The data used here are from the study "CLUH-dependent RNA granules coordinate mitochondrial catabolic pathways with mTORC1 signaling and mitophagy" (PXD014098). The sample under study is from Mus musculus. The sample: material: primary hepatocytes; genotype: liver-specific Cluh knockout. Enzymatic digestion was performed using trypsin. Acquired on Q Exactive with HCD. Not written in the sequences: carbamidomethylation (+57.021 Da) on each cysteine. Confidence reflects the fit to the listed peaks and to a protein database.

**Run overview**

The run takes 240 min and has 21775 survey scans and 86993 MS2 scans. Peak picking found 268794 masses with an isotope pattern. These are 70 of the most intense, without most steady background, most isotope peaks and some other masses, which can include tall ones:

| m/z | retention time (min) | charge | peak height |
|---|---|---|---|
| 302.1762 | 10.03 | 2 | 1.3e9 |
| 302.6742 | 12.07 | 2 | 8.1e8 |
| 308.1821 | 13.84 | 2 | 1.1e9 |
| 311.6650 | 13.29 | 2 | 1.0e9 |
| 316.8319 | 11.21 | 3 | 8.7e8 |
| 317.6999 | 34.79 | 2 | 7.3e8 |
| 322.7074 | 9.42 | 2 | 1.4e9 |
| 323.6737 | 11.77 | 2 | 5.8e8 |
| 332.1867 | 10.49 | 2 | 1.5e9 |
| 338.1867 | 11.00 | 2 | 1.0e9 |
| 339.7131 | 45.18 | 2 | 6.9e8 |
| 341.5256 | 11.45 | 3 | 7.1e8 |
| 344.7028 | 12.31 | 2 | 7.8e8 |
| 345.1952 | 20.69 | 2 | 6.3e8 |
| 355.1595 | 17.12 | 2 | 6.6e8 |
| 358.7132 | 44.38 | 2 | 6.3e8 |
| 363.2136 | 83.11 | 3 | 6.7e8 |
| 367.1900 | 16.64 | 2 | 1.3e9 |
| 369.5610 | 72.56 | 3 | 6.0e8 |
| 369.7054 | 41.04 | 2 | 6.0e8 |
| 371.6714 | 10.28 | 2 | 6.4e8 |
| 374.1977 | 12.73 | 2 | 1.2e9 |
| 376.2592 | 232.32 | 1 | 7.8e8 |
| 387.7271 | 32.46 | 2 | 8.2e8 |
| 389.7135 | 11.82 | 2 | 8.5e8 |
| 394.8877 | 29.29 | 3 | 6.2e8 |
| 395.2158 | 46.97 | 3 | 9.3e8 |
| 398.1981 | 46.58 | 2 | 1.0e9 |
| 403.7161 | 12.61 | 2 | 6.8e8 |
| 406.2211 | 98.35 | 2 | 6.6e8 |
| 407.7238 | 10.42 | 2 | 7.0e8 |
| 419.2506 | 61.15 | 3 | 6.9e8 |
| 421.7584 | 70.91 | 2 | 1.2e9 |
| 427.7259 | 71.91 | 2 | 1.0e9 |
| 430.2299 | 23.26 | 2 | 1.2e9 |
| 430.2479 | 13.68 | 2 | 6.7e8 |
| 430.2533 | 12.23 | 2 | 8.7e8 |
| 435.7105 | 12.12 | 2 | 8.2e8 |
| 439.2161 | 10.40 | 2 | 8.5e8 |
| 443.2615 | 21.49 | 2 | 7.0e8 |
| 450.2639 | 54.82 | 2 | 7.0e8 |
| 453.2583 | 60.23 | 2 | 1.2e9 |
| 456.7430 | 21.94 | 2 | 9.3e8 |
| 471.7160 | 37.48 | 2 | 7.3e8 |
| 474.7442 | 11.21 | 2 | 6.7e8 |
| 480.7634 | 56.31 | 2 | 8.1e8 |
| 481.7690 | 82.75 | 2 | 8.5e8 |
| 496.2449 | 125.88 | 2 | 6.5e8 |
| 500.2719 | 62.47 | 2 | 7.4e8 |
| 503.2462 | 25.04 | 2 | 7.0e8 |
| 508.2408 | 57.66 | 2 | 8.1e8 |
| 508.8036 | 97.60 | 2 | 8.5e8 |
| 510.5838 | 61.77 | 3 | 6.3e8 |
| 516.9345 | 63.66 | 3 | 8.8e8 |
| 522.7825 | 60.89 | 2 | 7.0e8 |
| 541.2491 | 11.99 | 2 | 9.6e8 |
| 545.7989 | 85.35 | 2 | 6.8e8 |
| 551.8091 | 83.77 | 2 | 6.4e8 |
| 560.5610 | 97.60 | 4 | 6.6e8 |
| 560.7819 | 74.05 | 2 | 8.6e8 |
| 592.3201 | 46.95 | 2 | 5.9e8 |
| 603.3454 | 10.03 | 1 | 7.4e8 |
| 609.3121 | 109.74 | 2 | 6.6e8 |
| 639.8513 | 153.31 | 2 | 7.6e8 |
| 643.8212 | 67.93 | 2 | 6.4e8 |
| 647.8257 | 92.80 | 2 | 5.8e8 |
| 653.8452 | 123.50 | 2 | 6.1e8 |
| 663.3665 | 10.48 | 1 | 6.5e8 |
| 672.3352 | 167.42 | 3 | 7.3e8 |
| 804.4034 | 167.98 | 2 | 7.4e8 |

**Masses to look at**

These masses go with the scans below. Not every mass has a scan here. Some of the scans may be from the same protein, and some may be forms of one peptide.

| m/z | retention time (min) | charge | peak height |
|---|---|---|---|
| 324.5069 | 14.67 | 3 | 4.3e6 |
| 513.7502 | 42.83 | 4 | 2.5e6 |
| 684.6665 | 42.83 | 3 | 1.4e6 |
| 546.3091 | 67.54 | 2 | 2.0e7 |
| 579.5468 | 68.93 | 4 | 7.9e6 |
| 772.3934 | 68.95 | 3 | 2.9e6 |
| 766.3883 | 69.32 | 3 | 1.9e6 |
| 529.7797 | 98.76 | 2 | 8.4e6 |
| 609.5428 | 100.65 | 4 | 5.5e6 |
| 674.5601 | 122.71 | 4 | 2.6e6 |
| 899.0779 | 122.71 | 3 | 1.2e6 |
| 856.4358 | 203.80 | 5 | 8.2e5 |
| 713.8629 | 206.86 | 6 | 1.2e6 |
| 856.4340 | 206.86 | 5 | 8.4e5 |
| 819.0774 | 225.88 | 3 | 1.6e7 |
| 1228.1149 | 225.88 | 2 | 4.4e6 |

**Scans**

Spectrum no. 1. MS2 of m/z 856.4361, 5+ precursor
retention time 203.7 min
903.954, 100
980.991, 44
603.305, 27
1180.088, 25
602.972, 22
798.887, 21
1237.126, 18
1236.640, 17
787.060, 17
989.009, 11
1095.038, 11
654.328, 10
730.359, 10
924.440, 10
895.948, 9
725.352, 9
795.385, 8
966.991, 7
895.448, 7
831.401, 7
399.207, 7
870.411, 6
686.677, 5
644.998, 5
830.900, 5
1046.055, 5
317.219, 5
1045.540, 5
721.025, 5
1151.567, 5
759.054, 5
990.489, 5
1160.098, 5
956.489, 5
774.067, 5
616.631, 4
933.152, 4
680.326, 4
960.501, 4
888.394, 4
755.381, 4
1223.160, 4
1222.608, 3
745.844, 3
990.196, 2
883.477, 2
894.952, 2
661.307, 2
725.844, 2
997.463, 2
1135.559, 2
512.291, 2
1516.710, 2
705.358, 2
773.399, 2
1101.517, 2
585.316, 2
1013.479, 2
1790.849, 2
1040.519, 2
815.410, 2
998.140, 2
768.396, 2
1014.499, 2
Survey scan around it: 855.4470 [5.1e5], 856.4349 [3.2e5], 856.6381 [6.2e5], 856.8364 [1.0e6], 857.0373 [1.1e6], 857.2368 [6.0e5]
Sequences that fit:
* AFITHGGAN(+0.98)GLYEAIHHGIPMIGIPLFGEQHDNIAHMVAK, 90%
Protein: UDP-glucuronosyltransferase (Ugt2b36, Q3UEP4)
Peak annotations: 317.219: y3 | 399.207: int GIPM | 512.291: int PMIGI | 585.316: y5 | 602.972: y16^3 | 603.305: y16^3 M+1 | 616.631: b18^3 | 654.328: b19^3 | 686.677: b20^3 | 725.352: y13^2 | 730.359: b21^3 | 755.381: b8 | 773.399: y21^3 | 787.060: b23^3 | 798.887: y14^2 | 870.411: b9 | 883.477: y8 | 894.952: y16-H2O^2 | 895.448: y16-NH3^2 | 895.948: b17^2 | 903.954: y16^2 | 924.440: b18^2 | 960.501: y17^2 | 980.991: b19^2 | 989.009: y18^2 | 1040.519: b11 | 1045.540: y19^2 | 1095.038: b21^2 | 1135.559: y10 | 1151.567: b22^2 | 1180.088: b23^2 | 1236.640: b24^2 | 1790.849: b17

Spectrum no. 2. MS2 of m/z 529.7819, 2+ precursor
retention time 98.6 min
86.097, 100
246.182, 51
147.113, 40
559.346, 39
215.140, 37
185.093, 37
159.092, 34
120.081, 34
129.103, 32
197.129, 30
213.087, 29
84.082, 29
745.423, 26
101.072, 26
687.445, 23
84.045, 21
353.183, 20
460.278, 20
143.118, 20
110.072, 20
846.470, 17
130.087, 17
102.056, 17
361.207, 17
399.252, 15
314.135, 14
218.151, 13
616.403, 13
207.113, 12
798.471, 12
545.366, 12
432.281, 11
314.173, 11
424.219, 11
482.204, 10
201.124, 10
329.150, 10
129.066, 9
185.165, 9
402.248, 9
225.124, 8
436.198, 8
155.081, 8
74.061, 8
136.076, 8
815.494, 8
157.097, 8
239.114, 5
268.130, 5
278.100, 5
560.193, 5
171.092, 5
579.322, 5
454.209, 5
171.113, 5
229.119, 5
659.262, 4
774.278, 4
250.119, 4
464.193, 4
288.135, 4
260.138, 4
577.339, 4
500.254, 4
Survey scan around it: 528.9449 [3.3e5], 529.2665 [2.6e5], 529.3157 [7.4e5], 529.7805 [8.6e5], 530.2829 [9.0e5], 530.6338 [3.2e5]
Sequences that fit:
* (-17.03)-QLGSMVEIAK, 80%
* something unlisted, 20%
Protein: E3 ubiquitin-protein ligase TRIM39 (Trim39, Q9ESN2), if the peptide is right
Peak annotations: 84.045: a1 | 84.082: immonium K-NH3 | 86.097: immonium L/I | 101.072: immonium Q | 102.056: immonium E | 129.103: y1-H2O | 130.087: y1-NH3 | 147.113: y1 | 197.129: a2 | 201.124: y2-NH3 | 207.113: b2-H2O | 218.151: y2 | 225.124: b2 | 314.173: int EIA | 460.278: y4 | 482.204: b5-H2O | 559.346: y5
Probable co-eluting peptide: EIQAALTLAK, charge 2, m/z 529.32; its peaks: 432.281: y4 | 545.366: y5 | 616.403: y6 | 687.445: y7

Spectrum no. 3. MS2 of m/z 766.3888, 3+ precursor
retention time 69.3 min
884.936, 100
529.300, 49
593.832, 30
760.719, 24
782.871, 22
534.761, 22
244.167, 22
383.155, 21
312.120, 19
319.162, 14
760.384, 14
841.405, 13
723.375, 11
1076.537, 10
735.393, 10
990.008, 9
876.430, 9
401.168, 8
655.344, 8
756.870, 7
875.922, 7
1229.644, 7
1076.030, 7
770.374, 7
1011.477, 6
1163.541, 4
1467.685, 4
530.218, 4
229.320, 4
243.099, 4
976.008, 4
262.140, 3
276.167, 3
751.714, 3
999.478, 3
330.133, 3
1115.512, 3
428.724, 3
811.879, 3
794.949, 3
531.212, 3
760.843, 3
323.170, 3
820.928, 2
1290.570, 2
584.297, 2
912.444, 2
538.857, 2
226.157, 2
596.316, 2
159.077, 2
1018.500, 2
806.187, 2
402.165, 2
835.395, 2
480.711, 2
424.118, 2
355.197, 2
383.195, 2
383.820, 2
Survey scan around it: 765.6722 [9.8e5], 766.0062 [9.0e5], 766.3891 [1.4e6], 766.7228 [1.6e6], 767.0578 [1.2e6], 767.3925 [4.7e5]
Sequences that fit: no confident match

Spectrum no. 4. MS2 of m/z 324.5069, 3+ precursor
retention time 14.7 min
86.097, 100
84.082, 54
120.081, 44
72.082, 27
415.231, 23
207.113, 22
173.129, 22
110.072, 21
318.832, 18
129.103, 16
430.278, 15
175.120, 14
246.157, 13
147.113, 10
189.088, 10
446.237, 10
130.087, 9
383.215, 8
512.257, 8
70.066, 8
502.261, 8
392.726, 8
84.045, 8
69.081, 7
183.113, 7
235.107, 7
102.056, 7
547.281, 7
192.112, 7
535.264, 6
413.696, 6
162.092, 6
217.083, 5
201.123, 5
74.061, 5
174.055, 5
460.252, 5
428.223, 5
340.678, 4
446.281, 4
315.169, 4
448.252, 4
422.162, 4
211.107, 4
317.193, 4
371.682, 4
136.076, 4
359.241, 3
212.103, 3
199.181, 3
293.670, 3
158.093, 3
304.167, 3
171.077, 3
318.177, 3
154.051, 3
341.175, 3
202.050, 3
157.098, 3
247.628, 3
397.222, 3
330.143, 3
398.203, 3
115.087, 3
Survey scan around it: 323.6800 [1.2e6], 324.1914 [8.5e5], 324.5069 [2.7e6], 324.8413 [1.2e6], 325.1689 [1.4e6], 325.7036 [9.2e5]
Sequences that fit:
* KAM(+15.99)LAM(+15.99)FK, 70%
* something unlisted, 30%
Protein: Visual pigment-like receptor peropsin (Rrh, O35214), if the peptide is right
Peak annotations: 74.061: y1^2 | 84.082: immonium K-NH3 | 86.097: immonium L/I | 120.081: immonium F | 129.103: y1-H2O | 130.087: y1-NH3 | 147.113: y1 | 183.113: b2-NH3 | 318.832: prec-NH3^3 | 330.143: b3-NH3 | 413.696: y7-NH3^2 | 448.252: y4-CH4SO | 460.252: b4 | 512.257: y4

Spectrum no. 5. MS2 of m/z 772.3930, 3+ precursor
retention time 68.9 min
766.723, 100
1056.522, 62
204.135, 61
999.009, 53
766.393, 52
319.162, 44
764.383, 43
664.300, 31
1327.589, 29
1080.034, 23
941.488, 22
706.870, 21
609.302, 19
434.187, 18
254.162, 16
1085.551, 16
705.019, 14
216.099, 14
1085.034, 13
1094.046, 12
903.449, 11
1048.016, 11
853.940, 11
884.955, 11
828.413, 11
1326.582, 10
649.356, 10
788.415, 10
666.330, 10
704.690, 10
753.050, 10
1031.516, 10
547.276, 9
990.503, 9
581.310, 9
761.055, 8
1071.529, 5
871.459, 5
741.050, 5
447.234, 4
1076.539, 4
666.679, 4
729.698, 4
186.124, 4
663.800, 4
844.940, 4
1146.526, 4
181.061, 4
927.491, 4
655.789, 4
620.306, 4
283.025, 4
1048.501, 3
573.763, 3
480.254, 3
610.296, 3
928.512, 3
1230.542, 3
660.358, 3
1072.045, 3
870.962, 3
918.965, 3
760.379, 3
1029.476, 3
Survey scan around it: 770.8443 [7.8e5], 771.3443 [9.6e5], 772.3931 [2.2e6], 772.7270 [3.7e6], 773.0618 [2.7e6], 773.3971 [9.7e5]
Sequences that fit:
* RPPEEQRLYKDDQLLDDGK, 99%
Protein: Elongin-B (Elob, P62869)
Peak annotations: 186.124: y2-H2O | 204.135: y2 | 254.162: b2 | 319.162: y3 | 434.187: y4 | 447.234: b7^2 | 480.254: b4 | 547.276: y5 | 609.302: b5 | 649.356: b10^2 | 660.358: y6 | 706.870: b11^2 | 764.383: b12^2 | 766.393: prec-H2O^3 | 766.723: prec-NH3^3 | 788.415: y7 | 828.413: b13^2 | 844.940: y14-H2O^2 | 853.940: y14^2 | 884.955: b14^2 | 903.449: y8 | 941.488: b15^2 | 990.503: b16-NH3^2 | 999.009: b16^2 | 1031.516: y17^2 | 1048.016: b17-NH3^2 | 1056.522: b17^2 | 1071.529: y18-NH3^2 | 1080.034: y18^2 | 1085.034: b18^2

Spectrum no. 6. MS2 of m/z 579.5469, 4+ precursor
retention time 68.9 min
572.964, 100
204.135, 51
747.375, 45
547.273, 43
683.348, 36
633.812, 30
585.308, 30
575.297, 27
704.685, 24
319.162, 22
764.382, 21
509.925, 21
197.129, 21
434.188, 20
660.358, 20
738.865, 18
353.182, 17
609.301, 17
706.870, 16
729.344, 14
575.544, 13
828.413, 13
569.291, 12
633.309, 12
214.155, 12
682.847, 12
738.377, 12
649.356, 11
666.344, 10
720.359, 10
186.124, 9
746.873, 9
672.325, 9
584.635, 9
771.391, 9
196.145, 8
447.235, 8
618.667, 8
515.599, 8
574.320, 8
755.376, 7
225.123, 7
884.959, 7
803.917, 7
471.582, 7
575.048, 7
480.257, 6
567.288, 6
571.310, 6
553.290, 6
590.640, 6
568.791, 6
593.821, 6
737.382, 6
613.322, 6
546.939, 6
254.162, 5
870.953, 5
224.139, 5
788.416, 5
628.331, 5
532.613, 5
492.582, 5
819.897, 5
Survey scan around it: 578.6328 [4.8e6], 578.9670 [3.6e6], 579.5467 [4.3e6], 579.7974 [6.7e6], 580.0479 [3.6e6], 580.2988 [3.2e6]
The same neutral mass as scan 5, at another charge and at about the same time. The peaks in common include scan 5's b13^2, b14^2, y2, y3, y4, y5, y6 and y7.
Sequences that fit:
* RPPEEQRLYKDDQLLDDGK, 99%
Protein: Elongin-B (Elob, P62869)
Peak annotations: 186.124: y2-H2O | 204.135: y2 | 254.162: b2 | 319.162: y3 | 434.188: y4 | 447.235: b7^2 | 471.582: b11^3 | 480.257: b4 | 509.925: b12^3 | 547.273: y5 | 575.048: prec-H2O^4 | 575.297: prec-NH3^4 | 575.544: prec-NH3^4 M+1 | 585.308: b9^2 | 609.301: b5 | 649.356: b10^2 | 660.358: y6 | 666.344: b16^3 | 704.685: b17^3 | 706.870: b11^2 | 720.359: y18^3 | 755.376: b12-H2O^2 | 764.382: b12^2 | 771.391: y7-NH3 | 788.416: y7 | 819.897: b13-NH3^2 | 828.413: b13^2 | 884.959: b14^2

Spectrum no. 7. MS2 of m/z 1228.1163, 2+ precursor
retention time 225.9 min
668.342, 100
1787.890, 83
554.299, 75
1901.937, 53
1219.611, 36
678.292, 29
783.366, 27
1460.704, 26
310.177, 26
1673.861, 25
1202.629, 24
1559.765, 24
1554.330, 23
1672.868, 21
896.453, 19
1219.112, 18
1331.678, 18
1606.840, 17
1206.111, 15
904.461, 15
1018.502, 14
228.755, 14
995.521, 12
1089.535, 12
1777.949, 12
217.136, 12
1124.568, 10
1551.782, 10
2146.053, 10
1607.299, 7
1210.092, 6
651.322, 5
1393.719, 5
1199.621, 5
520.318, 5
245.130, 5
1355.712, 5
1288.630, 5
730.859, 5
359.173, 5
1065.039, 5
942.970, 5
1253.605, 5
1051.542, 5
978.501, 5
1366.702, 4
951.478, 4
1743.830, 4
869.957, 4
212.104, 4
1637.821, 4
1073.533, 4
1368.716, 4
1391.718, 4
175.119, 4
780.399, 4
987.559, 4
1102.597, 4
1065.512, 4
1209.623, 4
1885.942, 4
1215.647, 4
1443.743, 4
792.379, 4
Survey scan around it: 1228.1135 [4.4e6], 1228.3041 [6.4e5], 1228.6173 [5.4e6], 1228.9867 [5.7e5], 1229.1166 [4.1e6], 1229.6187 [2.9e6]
Sequences that fit:
* TMSRSDLLNALEEVIDNPFYK, 99%
Protein: UDP-glucuronosyltransferase (Ugt2b36, Q3UEP4)
Peak annotations: 212.104: int NP | 217.136: int PF-CO | 245.130: int PF | 310.177: y2 | 359.173: int NPF | 554.299: y4 | 651.322: y5-NH3 | 668.342: y5 | 678.292: b6 | 730.859: b13^2 | 780.399: b14^2 | 783.366: y6 | 896.453: y7 | 904.461: b8 | 942.970: b17-NH3^2 | 951.478: b17^2 | 978.501: y8-NH3 | 995.521: y8 | 1018.502: b9 | 1073.533: b19^2 | 1089.535: b10 | 1124.568: y9 | 1202.629: b11 | 1219.112: prec-H2O^2 | 1219.611: prec-NH3^2 | 1253.605: y10 | 1331.678: b12 | 1366.702: y11 | 1460.704: b13 | 1551.782: y13 | 1559.765: b14 | 1672.868: b15 | 1673.861: b15 M+1 | 1777.949: y15 | 1787.890: b16 | 1901.937: b17 | 2146.053: b19

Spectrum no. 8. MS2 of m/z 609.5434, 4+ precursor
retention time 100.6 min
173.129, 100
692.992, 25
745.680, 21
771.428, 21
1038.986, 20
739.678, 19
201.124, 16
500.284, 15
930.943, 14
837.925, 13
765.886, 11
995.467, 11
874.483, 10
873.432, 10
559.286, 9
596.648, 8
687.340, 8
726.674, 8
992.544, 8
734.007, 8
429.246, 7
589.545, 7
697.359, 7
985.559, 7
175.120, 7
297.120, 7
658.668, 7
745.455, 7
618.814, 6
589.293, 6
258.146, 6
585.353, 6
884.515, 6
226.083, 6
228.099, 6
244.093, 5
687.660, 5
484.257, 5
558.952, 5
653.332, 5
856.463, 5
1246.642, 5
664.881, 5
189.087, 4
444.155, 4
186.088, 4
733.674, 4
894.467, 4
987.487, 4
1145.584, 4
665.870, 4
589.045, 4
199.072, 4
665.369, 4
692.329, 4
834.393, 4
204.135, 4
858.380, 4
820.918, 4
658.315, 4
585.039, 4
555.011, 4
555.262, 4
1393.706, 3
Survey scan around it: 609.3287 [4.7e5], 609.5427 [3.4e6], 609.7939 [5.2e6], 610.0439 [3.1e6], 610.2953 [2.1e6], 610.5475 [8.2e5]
Sequences that fit:
* ENAM(+15.99)WLSTIHHDQPMKPLDR, 90%
Protein: UDP-glucuronosyltransferase (Ugt2b36, Q3UEP4)
Peak annotations: 175.120: y1 | 226.083: b2-H2O | 244.093: b2 | 297.120: b3-H2O | 444.155: b4-H2O | 484.257: y8-NH3^2 | 500.284: y4 | 558.952: y14^3 | 559.286: y14^3 M+1 | 596.648: y15^3 | 618.814: y10^2 | 658.668: y16^3 | 687.340: y11^2 | 837.925: y14^2 | 894.467: y15^2

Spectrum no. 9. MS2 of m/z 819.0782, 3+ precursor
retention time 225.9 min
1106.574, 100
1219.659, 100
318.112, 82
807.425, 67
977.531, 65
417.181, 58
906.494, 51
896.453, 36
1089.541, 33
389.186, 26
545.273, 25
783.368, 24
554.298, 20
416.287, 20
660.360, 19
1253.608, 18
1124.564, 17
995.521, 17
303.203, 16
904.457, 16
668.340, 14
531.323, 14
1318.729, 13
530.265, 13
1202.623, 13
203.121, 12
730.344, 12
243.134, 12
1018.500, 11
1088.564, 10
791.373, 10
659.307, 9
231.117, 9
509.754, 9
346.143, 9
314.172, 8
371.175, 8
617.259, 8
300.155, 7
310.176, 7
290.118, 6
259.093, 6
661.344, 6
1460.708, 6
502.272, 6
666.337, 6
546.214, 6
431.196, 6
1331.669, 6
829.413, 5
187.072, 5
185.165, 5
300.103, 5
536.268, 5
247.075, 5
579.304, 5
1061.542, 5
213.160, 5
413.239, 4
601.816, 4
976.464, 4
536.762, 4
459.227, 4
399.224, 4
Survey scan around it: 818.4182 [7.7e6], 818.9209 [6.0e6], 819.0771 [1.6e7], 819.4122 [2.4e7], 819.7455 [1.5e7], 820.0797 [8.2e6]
Same neutral mass as scan 7, at another charge and at about the same time. Recurring here: scan 7's y2, y4, y5, y6, y7, y8, y9 and y10.
Sequences that fit:
* TMSRSDLLNALEEVIDNPFYK, 99%
Protein: UDP-glucuronosyltransferase (Ugt2b36, Q3UEP4)
Peak annotations: 310.176: y2 | 314.172: int ALE | 509.754: b9^2 | 536.268: b10-H2O^2 | 536.762: b10-NH3^2 | 545.273: b10^2 | 554.298: y4 | 601.816: b11^2 | 666.337: b12^2 | 668.340: y5 | 783.368: y6 | 791.373: b7 | 896.453: y7 | 904.457: b8 | 995.521: y8 | 1018.500: b9 | 1061.542: a10 | 1089.541: b10 | 1124.564: y9 | 1202.623: b11 | 1253.608: y10 | 1331.669: b12 | 1460.708: b13
Probable co-eluting peptide: ADMVIEAVFEDLGVK, charge 2, m/z 818.42; its peaks: 187.072: b2 | 303.203: y3 | 318.112: b3 | 416.287: y4 | 417.181: b4 | 530.265: b5 | 659.307: b6 | 660.360: y6 | 730.344: b7 | 807.425: y7 | 829.413: b8 | 906.494: y8 | 977.531: y9 | 1106.574: y10 | 1219.659: y11 | 1318.729: y12

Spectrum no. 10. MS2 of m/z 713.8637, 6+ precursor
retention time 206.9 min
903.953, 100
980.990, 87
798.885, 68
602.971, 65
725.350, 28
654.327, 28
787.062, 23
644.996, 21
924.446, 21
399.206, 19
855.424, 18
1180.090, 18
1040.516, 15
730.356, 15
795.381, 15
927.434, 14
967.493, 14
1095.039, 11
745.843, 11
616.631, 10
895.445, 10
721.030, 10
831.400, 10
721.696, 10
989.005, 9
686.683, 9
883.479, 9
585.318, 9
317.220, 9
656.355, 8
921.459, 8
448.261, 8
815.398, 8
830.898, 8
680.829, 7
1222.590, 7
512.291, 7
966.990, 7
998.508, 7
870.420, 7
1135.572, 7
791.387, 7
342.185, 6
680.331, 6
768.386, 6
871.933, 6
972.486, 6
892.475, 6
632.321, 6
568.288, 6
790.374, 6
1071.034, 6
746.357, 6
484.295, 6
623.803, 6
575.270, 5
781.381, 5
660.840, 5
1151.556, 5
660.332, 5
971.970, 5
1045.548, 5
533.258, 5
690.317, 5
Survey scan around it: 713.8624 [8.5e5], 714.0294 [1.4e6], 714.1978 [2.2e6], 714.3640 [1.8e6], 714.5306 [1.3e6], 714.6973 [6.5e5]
The same neutral mass as scan 1, at another charge, but 3 min later. Shared peaks include that scan's y8, y10, y13^2, y14^2, y16^2, y16^3, y18^2 and y19^2.
Sequences that fit:
* AFITHGGAN(+0.98)GLYEAIHHGIPMIGIPLFGEQHDNIAHMVAK, 85%
* something unlisted, 15%
Protein: UDP-glucuronosyltransferase (Ugt2b36, Q3UEP4)
Peak annotations: 317.220: y3 | 342.185: int IPM | 399.206: int GIPM | 448.261: y4 | 512.291: int PMIGI | 568.288: y10^2 | 585.318: y5 | 602.971: y16^3 | 616.631: b18^3 | 623.803: y11-NH3^2 | 632.321: y11^2 | 654.327: b19^3 | 656.355: y6 | 686.683: b20^3 | 725.350: y13^2 | 730.356: b21^3 | 787.062: b23^3 | 790.374: y14-NH3^2 | 798.885: y14^2 | 855.424: y15^2 | 870.420: b9 | 883.479: y8 | 895.445: y16-NH3^2 | 903.953: y16^2 | 924.446: b18^2 | 927.434: b10 | 972.486: b19-NH3^2 | 980.990: b19^2 | 989.005: y18^2 | 998.508: y9 | 1040.516: b11 | 1045.548: y19^2 | 1095.039: b21^2 | 1135.572: y10 | 1180.090: b23^2

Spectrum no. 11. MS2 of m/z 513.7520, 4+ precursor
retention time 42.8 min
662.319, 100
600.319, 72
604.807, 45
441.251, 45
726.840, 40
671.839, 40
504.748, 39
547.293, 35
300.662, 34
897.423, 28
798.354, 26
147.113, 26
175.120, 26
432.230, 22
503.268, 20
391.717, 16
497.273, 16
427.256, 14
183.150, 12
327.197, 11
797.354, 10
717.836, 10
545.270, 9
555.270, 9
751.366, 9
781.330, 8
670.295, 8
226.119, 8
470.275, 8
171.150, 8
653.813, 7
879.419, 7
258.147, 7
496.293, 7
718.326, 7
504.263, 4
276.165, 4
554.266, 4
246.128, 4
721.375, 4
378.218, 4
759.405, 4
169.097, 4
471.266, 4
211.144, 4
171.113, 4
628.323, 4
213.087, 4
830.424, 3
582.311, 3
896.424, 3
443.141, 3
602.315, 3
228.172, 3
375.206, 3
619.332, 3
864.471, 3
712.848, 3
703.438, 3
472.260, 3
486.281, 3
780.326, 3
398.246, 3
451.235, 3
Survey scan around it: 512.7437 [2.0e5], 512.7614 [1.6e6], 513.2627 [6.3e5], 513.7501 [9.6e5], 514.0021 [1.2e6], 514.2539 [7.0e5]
Sequences that fit:
* RKRPDEVPDDDEPAGPMK, 99%
Protein: Neuroplastin (Nptn, P97300)
Peak annotations: 147.113: y1 | 169.097: int PA | 213.087: int PD | 226.119: int PAG | 300.662: y6^2 | 327.197: b5^2 | 375.206: y3 | 391.717: b6^2 | 432.230: y4 | 441.251: b7^2 | 443.141: int PDDD | 503.268: y5 | 547.293: b9^2 | 600.319: y6 | 604.807: b10^2 | 653.813: b11-NH3^2 | 662.319: b11^2 | 717.836: b12-H2O^2 | 718.326: b12-NH3^2 | 726.840: b12^2 | 864.471: b7-NH3 | 879.419: b16-NH3^2

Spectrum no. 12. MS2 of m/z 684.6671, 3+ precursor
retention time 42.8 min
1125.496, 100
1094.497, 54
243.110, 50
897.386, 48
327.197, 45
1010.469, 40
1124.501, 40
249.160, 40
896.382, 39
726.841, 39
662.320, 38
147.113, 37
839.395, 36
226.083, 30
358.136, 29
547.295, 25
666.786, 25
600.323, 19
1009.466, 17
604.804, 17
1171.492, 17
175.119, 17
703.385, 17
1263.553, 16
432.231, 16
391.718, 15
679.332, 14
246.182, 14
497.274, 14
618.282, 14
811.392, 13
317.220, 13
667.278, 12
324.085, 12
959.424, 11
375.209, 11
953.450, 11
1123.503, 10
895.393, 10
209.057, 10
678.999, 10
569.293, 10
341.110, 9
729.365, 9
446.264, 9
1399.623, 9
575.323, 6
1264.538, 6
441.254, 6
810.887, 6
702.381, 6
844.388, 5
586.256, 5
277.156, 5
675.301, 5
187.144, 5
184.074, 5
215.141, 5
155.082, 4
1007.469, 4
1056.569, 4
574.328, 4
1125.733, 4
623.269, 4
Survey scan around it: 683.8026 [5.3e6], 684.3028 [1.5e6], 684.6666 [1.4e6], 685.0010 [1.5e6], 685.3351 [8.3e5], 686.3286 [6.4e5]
The same neutral mass as scan 11, at another charge and at about the same time. Shared peaks include scan 11's b9^2, b10^2, b11^2, b12^2, y1, y3, y4 and y6.
Sequences that fit:
* RKRPDEVPDDDEPAGPMK, 99%
Protein: Neuroplastin (Nptn, P97300)
Peak annotations: 147.113: y1 | 327.197: b5^2 | 375.209: y3 | 391.718: b6^2 | 432.231: y4 | 441.254: b7^2 | 547.295: b9^2 | 586.256: y11^2 | 600.323: y6 | 604.804: b10^2 | 662.320: b11^2 | 678.999: prec-NH3^3 | 679.332: prec-NH3^3 M+1 | 726.841: b12^2 | 729.365: y7 | 810.887: b14^2 | 839.395: b15^2 | 844.388: y8 | 953.450: b17^2 | 959.424: y9 | 1171.492: y11 | 1399.623: y13

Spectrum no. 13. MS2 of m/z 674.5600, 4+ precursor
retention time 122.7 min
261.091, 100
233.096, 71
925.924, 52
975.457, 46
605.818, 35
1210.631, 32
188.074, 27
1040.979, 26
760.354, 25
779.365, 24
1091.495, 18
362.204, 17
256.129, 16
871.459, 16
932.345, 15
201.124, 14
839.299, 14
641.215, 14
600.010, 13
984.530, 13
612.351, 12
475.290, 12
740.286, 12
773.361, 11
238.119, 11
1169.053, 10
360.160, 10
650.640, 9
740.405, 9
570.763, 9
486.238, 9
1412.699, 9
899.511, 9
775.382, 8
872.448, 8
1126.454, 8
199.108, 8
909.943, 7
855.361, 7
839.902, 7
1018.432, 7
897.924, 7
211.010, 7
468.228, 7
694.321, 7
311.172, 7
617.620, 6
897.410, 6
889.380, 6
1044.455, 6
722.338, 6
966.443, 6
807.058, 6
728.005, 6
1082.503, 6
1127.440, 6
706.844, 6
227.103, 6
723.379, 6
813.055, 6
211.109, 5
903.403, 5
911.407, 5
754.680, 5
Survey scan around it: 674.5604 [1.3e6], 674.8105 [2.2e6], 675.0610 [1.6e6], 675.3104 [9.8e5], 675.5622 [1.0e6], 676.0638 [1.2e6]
Sequences that fit:
* MEVGPTMVGDEHSDPELMQHLGASK, 99%
Protein: GTP cyclohydrolase 1 feedback regulatory protein (Gchfr, P99025)
Peak annotations: 199.108: int PT | 227.103: int PE | 233.096: a2 | 238.119: int GPT-H2O | 256.129: int GPT | 261.091: b2 | 360.160: b3 | 362.204: y4 | 475.290: y5 | 486.238: int PTMVG | 605.818: y11^2 | 612.351: y6 | 617.620: y17^3 | 650.640: y18^3 | 694.321: y19^3 | 706.844: y13^2 | 723.379: y7-NH3 | 728.005: y20^3 | 740.405: y7 | 760.354: y21^3 | 775.382: y14^2 | 779.365: y22^3 | 839.902: y15^2 | 871.459: y8 | 897.410: y16^2 | 925.924: y17^2 | 966.443: y18-H2O^2 | 975.457: y18^2 | 984.530: y9 | 1040.979: y19^2 | 1082.503: y20-H2O^2 | 1091.495: y20^2 | 1210.631: y11 | 1412.699: y13

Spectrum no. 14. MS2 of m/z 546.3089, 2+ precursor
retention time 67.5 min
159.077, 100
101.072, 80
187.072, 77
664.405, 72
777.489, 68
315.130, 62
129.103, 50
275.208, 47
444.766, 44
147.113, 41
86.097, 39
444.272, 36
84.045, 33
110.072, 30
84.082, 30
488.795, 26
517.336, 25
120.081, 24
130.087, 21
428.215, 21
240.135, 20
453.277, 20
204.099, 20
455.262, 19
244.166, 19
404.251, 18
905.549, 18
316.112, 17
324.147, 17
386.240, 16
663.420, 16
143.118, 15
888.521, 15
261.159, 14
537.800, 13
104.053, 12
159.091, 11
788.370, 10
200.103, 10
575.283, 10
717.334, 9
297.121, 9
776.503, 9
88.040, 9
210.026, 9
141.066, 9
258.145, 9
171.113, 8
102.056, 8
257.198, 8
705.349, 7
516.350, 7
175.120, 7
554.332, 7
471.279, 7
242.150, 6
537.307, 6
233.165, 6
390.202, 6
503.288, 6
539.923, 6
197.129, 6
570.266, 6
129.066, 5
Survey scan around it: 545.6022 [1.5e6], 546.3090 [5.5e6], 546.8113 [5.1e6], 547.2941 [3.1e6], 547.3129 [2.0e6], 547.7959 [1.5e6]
Sequences that fit:
* AENLFLKEK, 95%
Protein: Kinesin-like protein KIF15 (Kif15, Q6P9L6)
Peak annotations: 84.045: immonium E-H2O | 84.082: immonium K-NH3 | 86.097: immonium L/I | 102.056: immonium E | 120.081: immonium F | 129.103: y1-H2O | 130.087: y1-NH3 | 147.113: y1 | 258.145: y2-H2O | 297.121: b3-H2O | 315.130: b3 | 386.240: y3-H2O | 404.251: y3 | 428.215: b4 | 517.336: y4 | 537.307: prec-H2O^2 | 537.800: prec-NH3^2 | 575.283: b5 | 664.405: y5 | 777.489: y6

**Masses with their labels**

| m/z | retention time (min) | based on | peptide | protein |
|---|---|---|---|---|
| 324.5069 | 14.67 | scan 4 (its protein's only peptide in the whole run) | KAM(+15.99)LAM(+15.99)FK (uncertain) | Rrh, if the peptide is right (rests on one peptide) |
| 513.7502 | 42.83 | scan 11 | RKRPDEVPDDDEPAGPMK | Nptn |
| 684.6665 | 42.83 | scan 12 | RKRPDEVPDDDEPAGPMK | Nptn |
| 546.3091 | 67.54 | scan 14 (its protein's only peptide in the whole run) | AENLFLKEK | Kif15 (rests on one peptide) |
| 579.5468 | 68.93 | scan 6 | RPPEEQRLYKDDQLLDDGK | Elob |
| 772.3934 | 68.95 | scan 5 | RPPEEQRLYKDDQLLDDGK | Elob |
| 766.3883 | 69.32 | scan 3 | not assigned | - |
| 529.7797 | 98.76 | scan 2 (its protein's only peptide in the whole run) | (-17.03)-QLGSMVEIAK (uncertain) | Trim39, if the peptide is right (rests on one peptide) |
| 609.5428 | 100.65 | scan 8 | ENAM(+15.99)WLSTIHHDQPMKPLDR | Ugt2b36 |
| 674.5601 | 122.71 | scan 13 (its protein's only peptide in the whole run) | MEVGPTMVGDEHSDPELMQHLGASK | Gchfr (rests on one peptide) |
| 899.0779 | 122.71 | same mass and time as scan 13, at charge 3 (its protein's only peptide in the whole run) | MEVGPTMVGDEHSDPELMQHLGASK | Gchfr (rests on one peptide) |
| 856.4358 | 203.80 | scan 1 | AFITHGGAN(+0.98)GLYEAIHHGIPMIGIPLFGEQHDNIAHMVAK | Ugt2b36 |
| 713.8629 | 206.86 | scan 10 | AFITHGGAN(+0.98)GLYEAIHHGIPMIGIPLFGEQHDNIAHMVAK | Ugt2b36 |
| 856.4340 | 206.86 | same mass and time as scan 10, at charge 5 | AFITHGGAN(+0.98)GLYEAIHHGIPMIGIPLFGEQHDNIAHMVAK | Ugt2b36 |
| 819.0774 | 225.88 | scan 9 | TMSRSDLLNALEEVIDNPFYK | Ugt2b36 |
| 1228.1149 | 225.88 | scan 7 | TMSRSDLLNALEEVIDNPFYK | Ugt2b36 |

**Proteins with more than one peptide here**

- Scans 1, 7, 8, 9 and 10: 3 peptides of UDP-glucuronosyltransferase (Ugt2b36, Q3UEP4). These scans cover residues 371-410 and 420-460 of its 530 residues.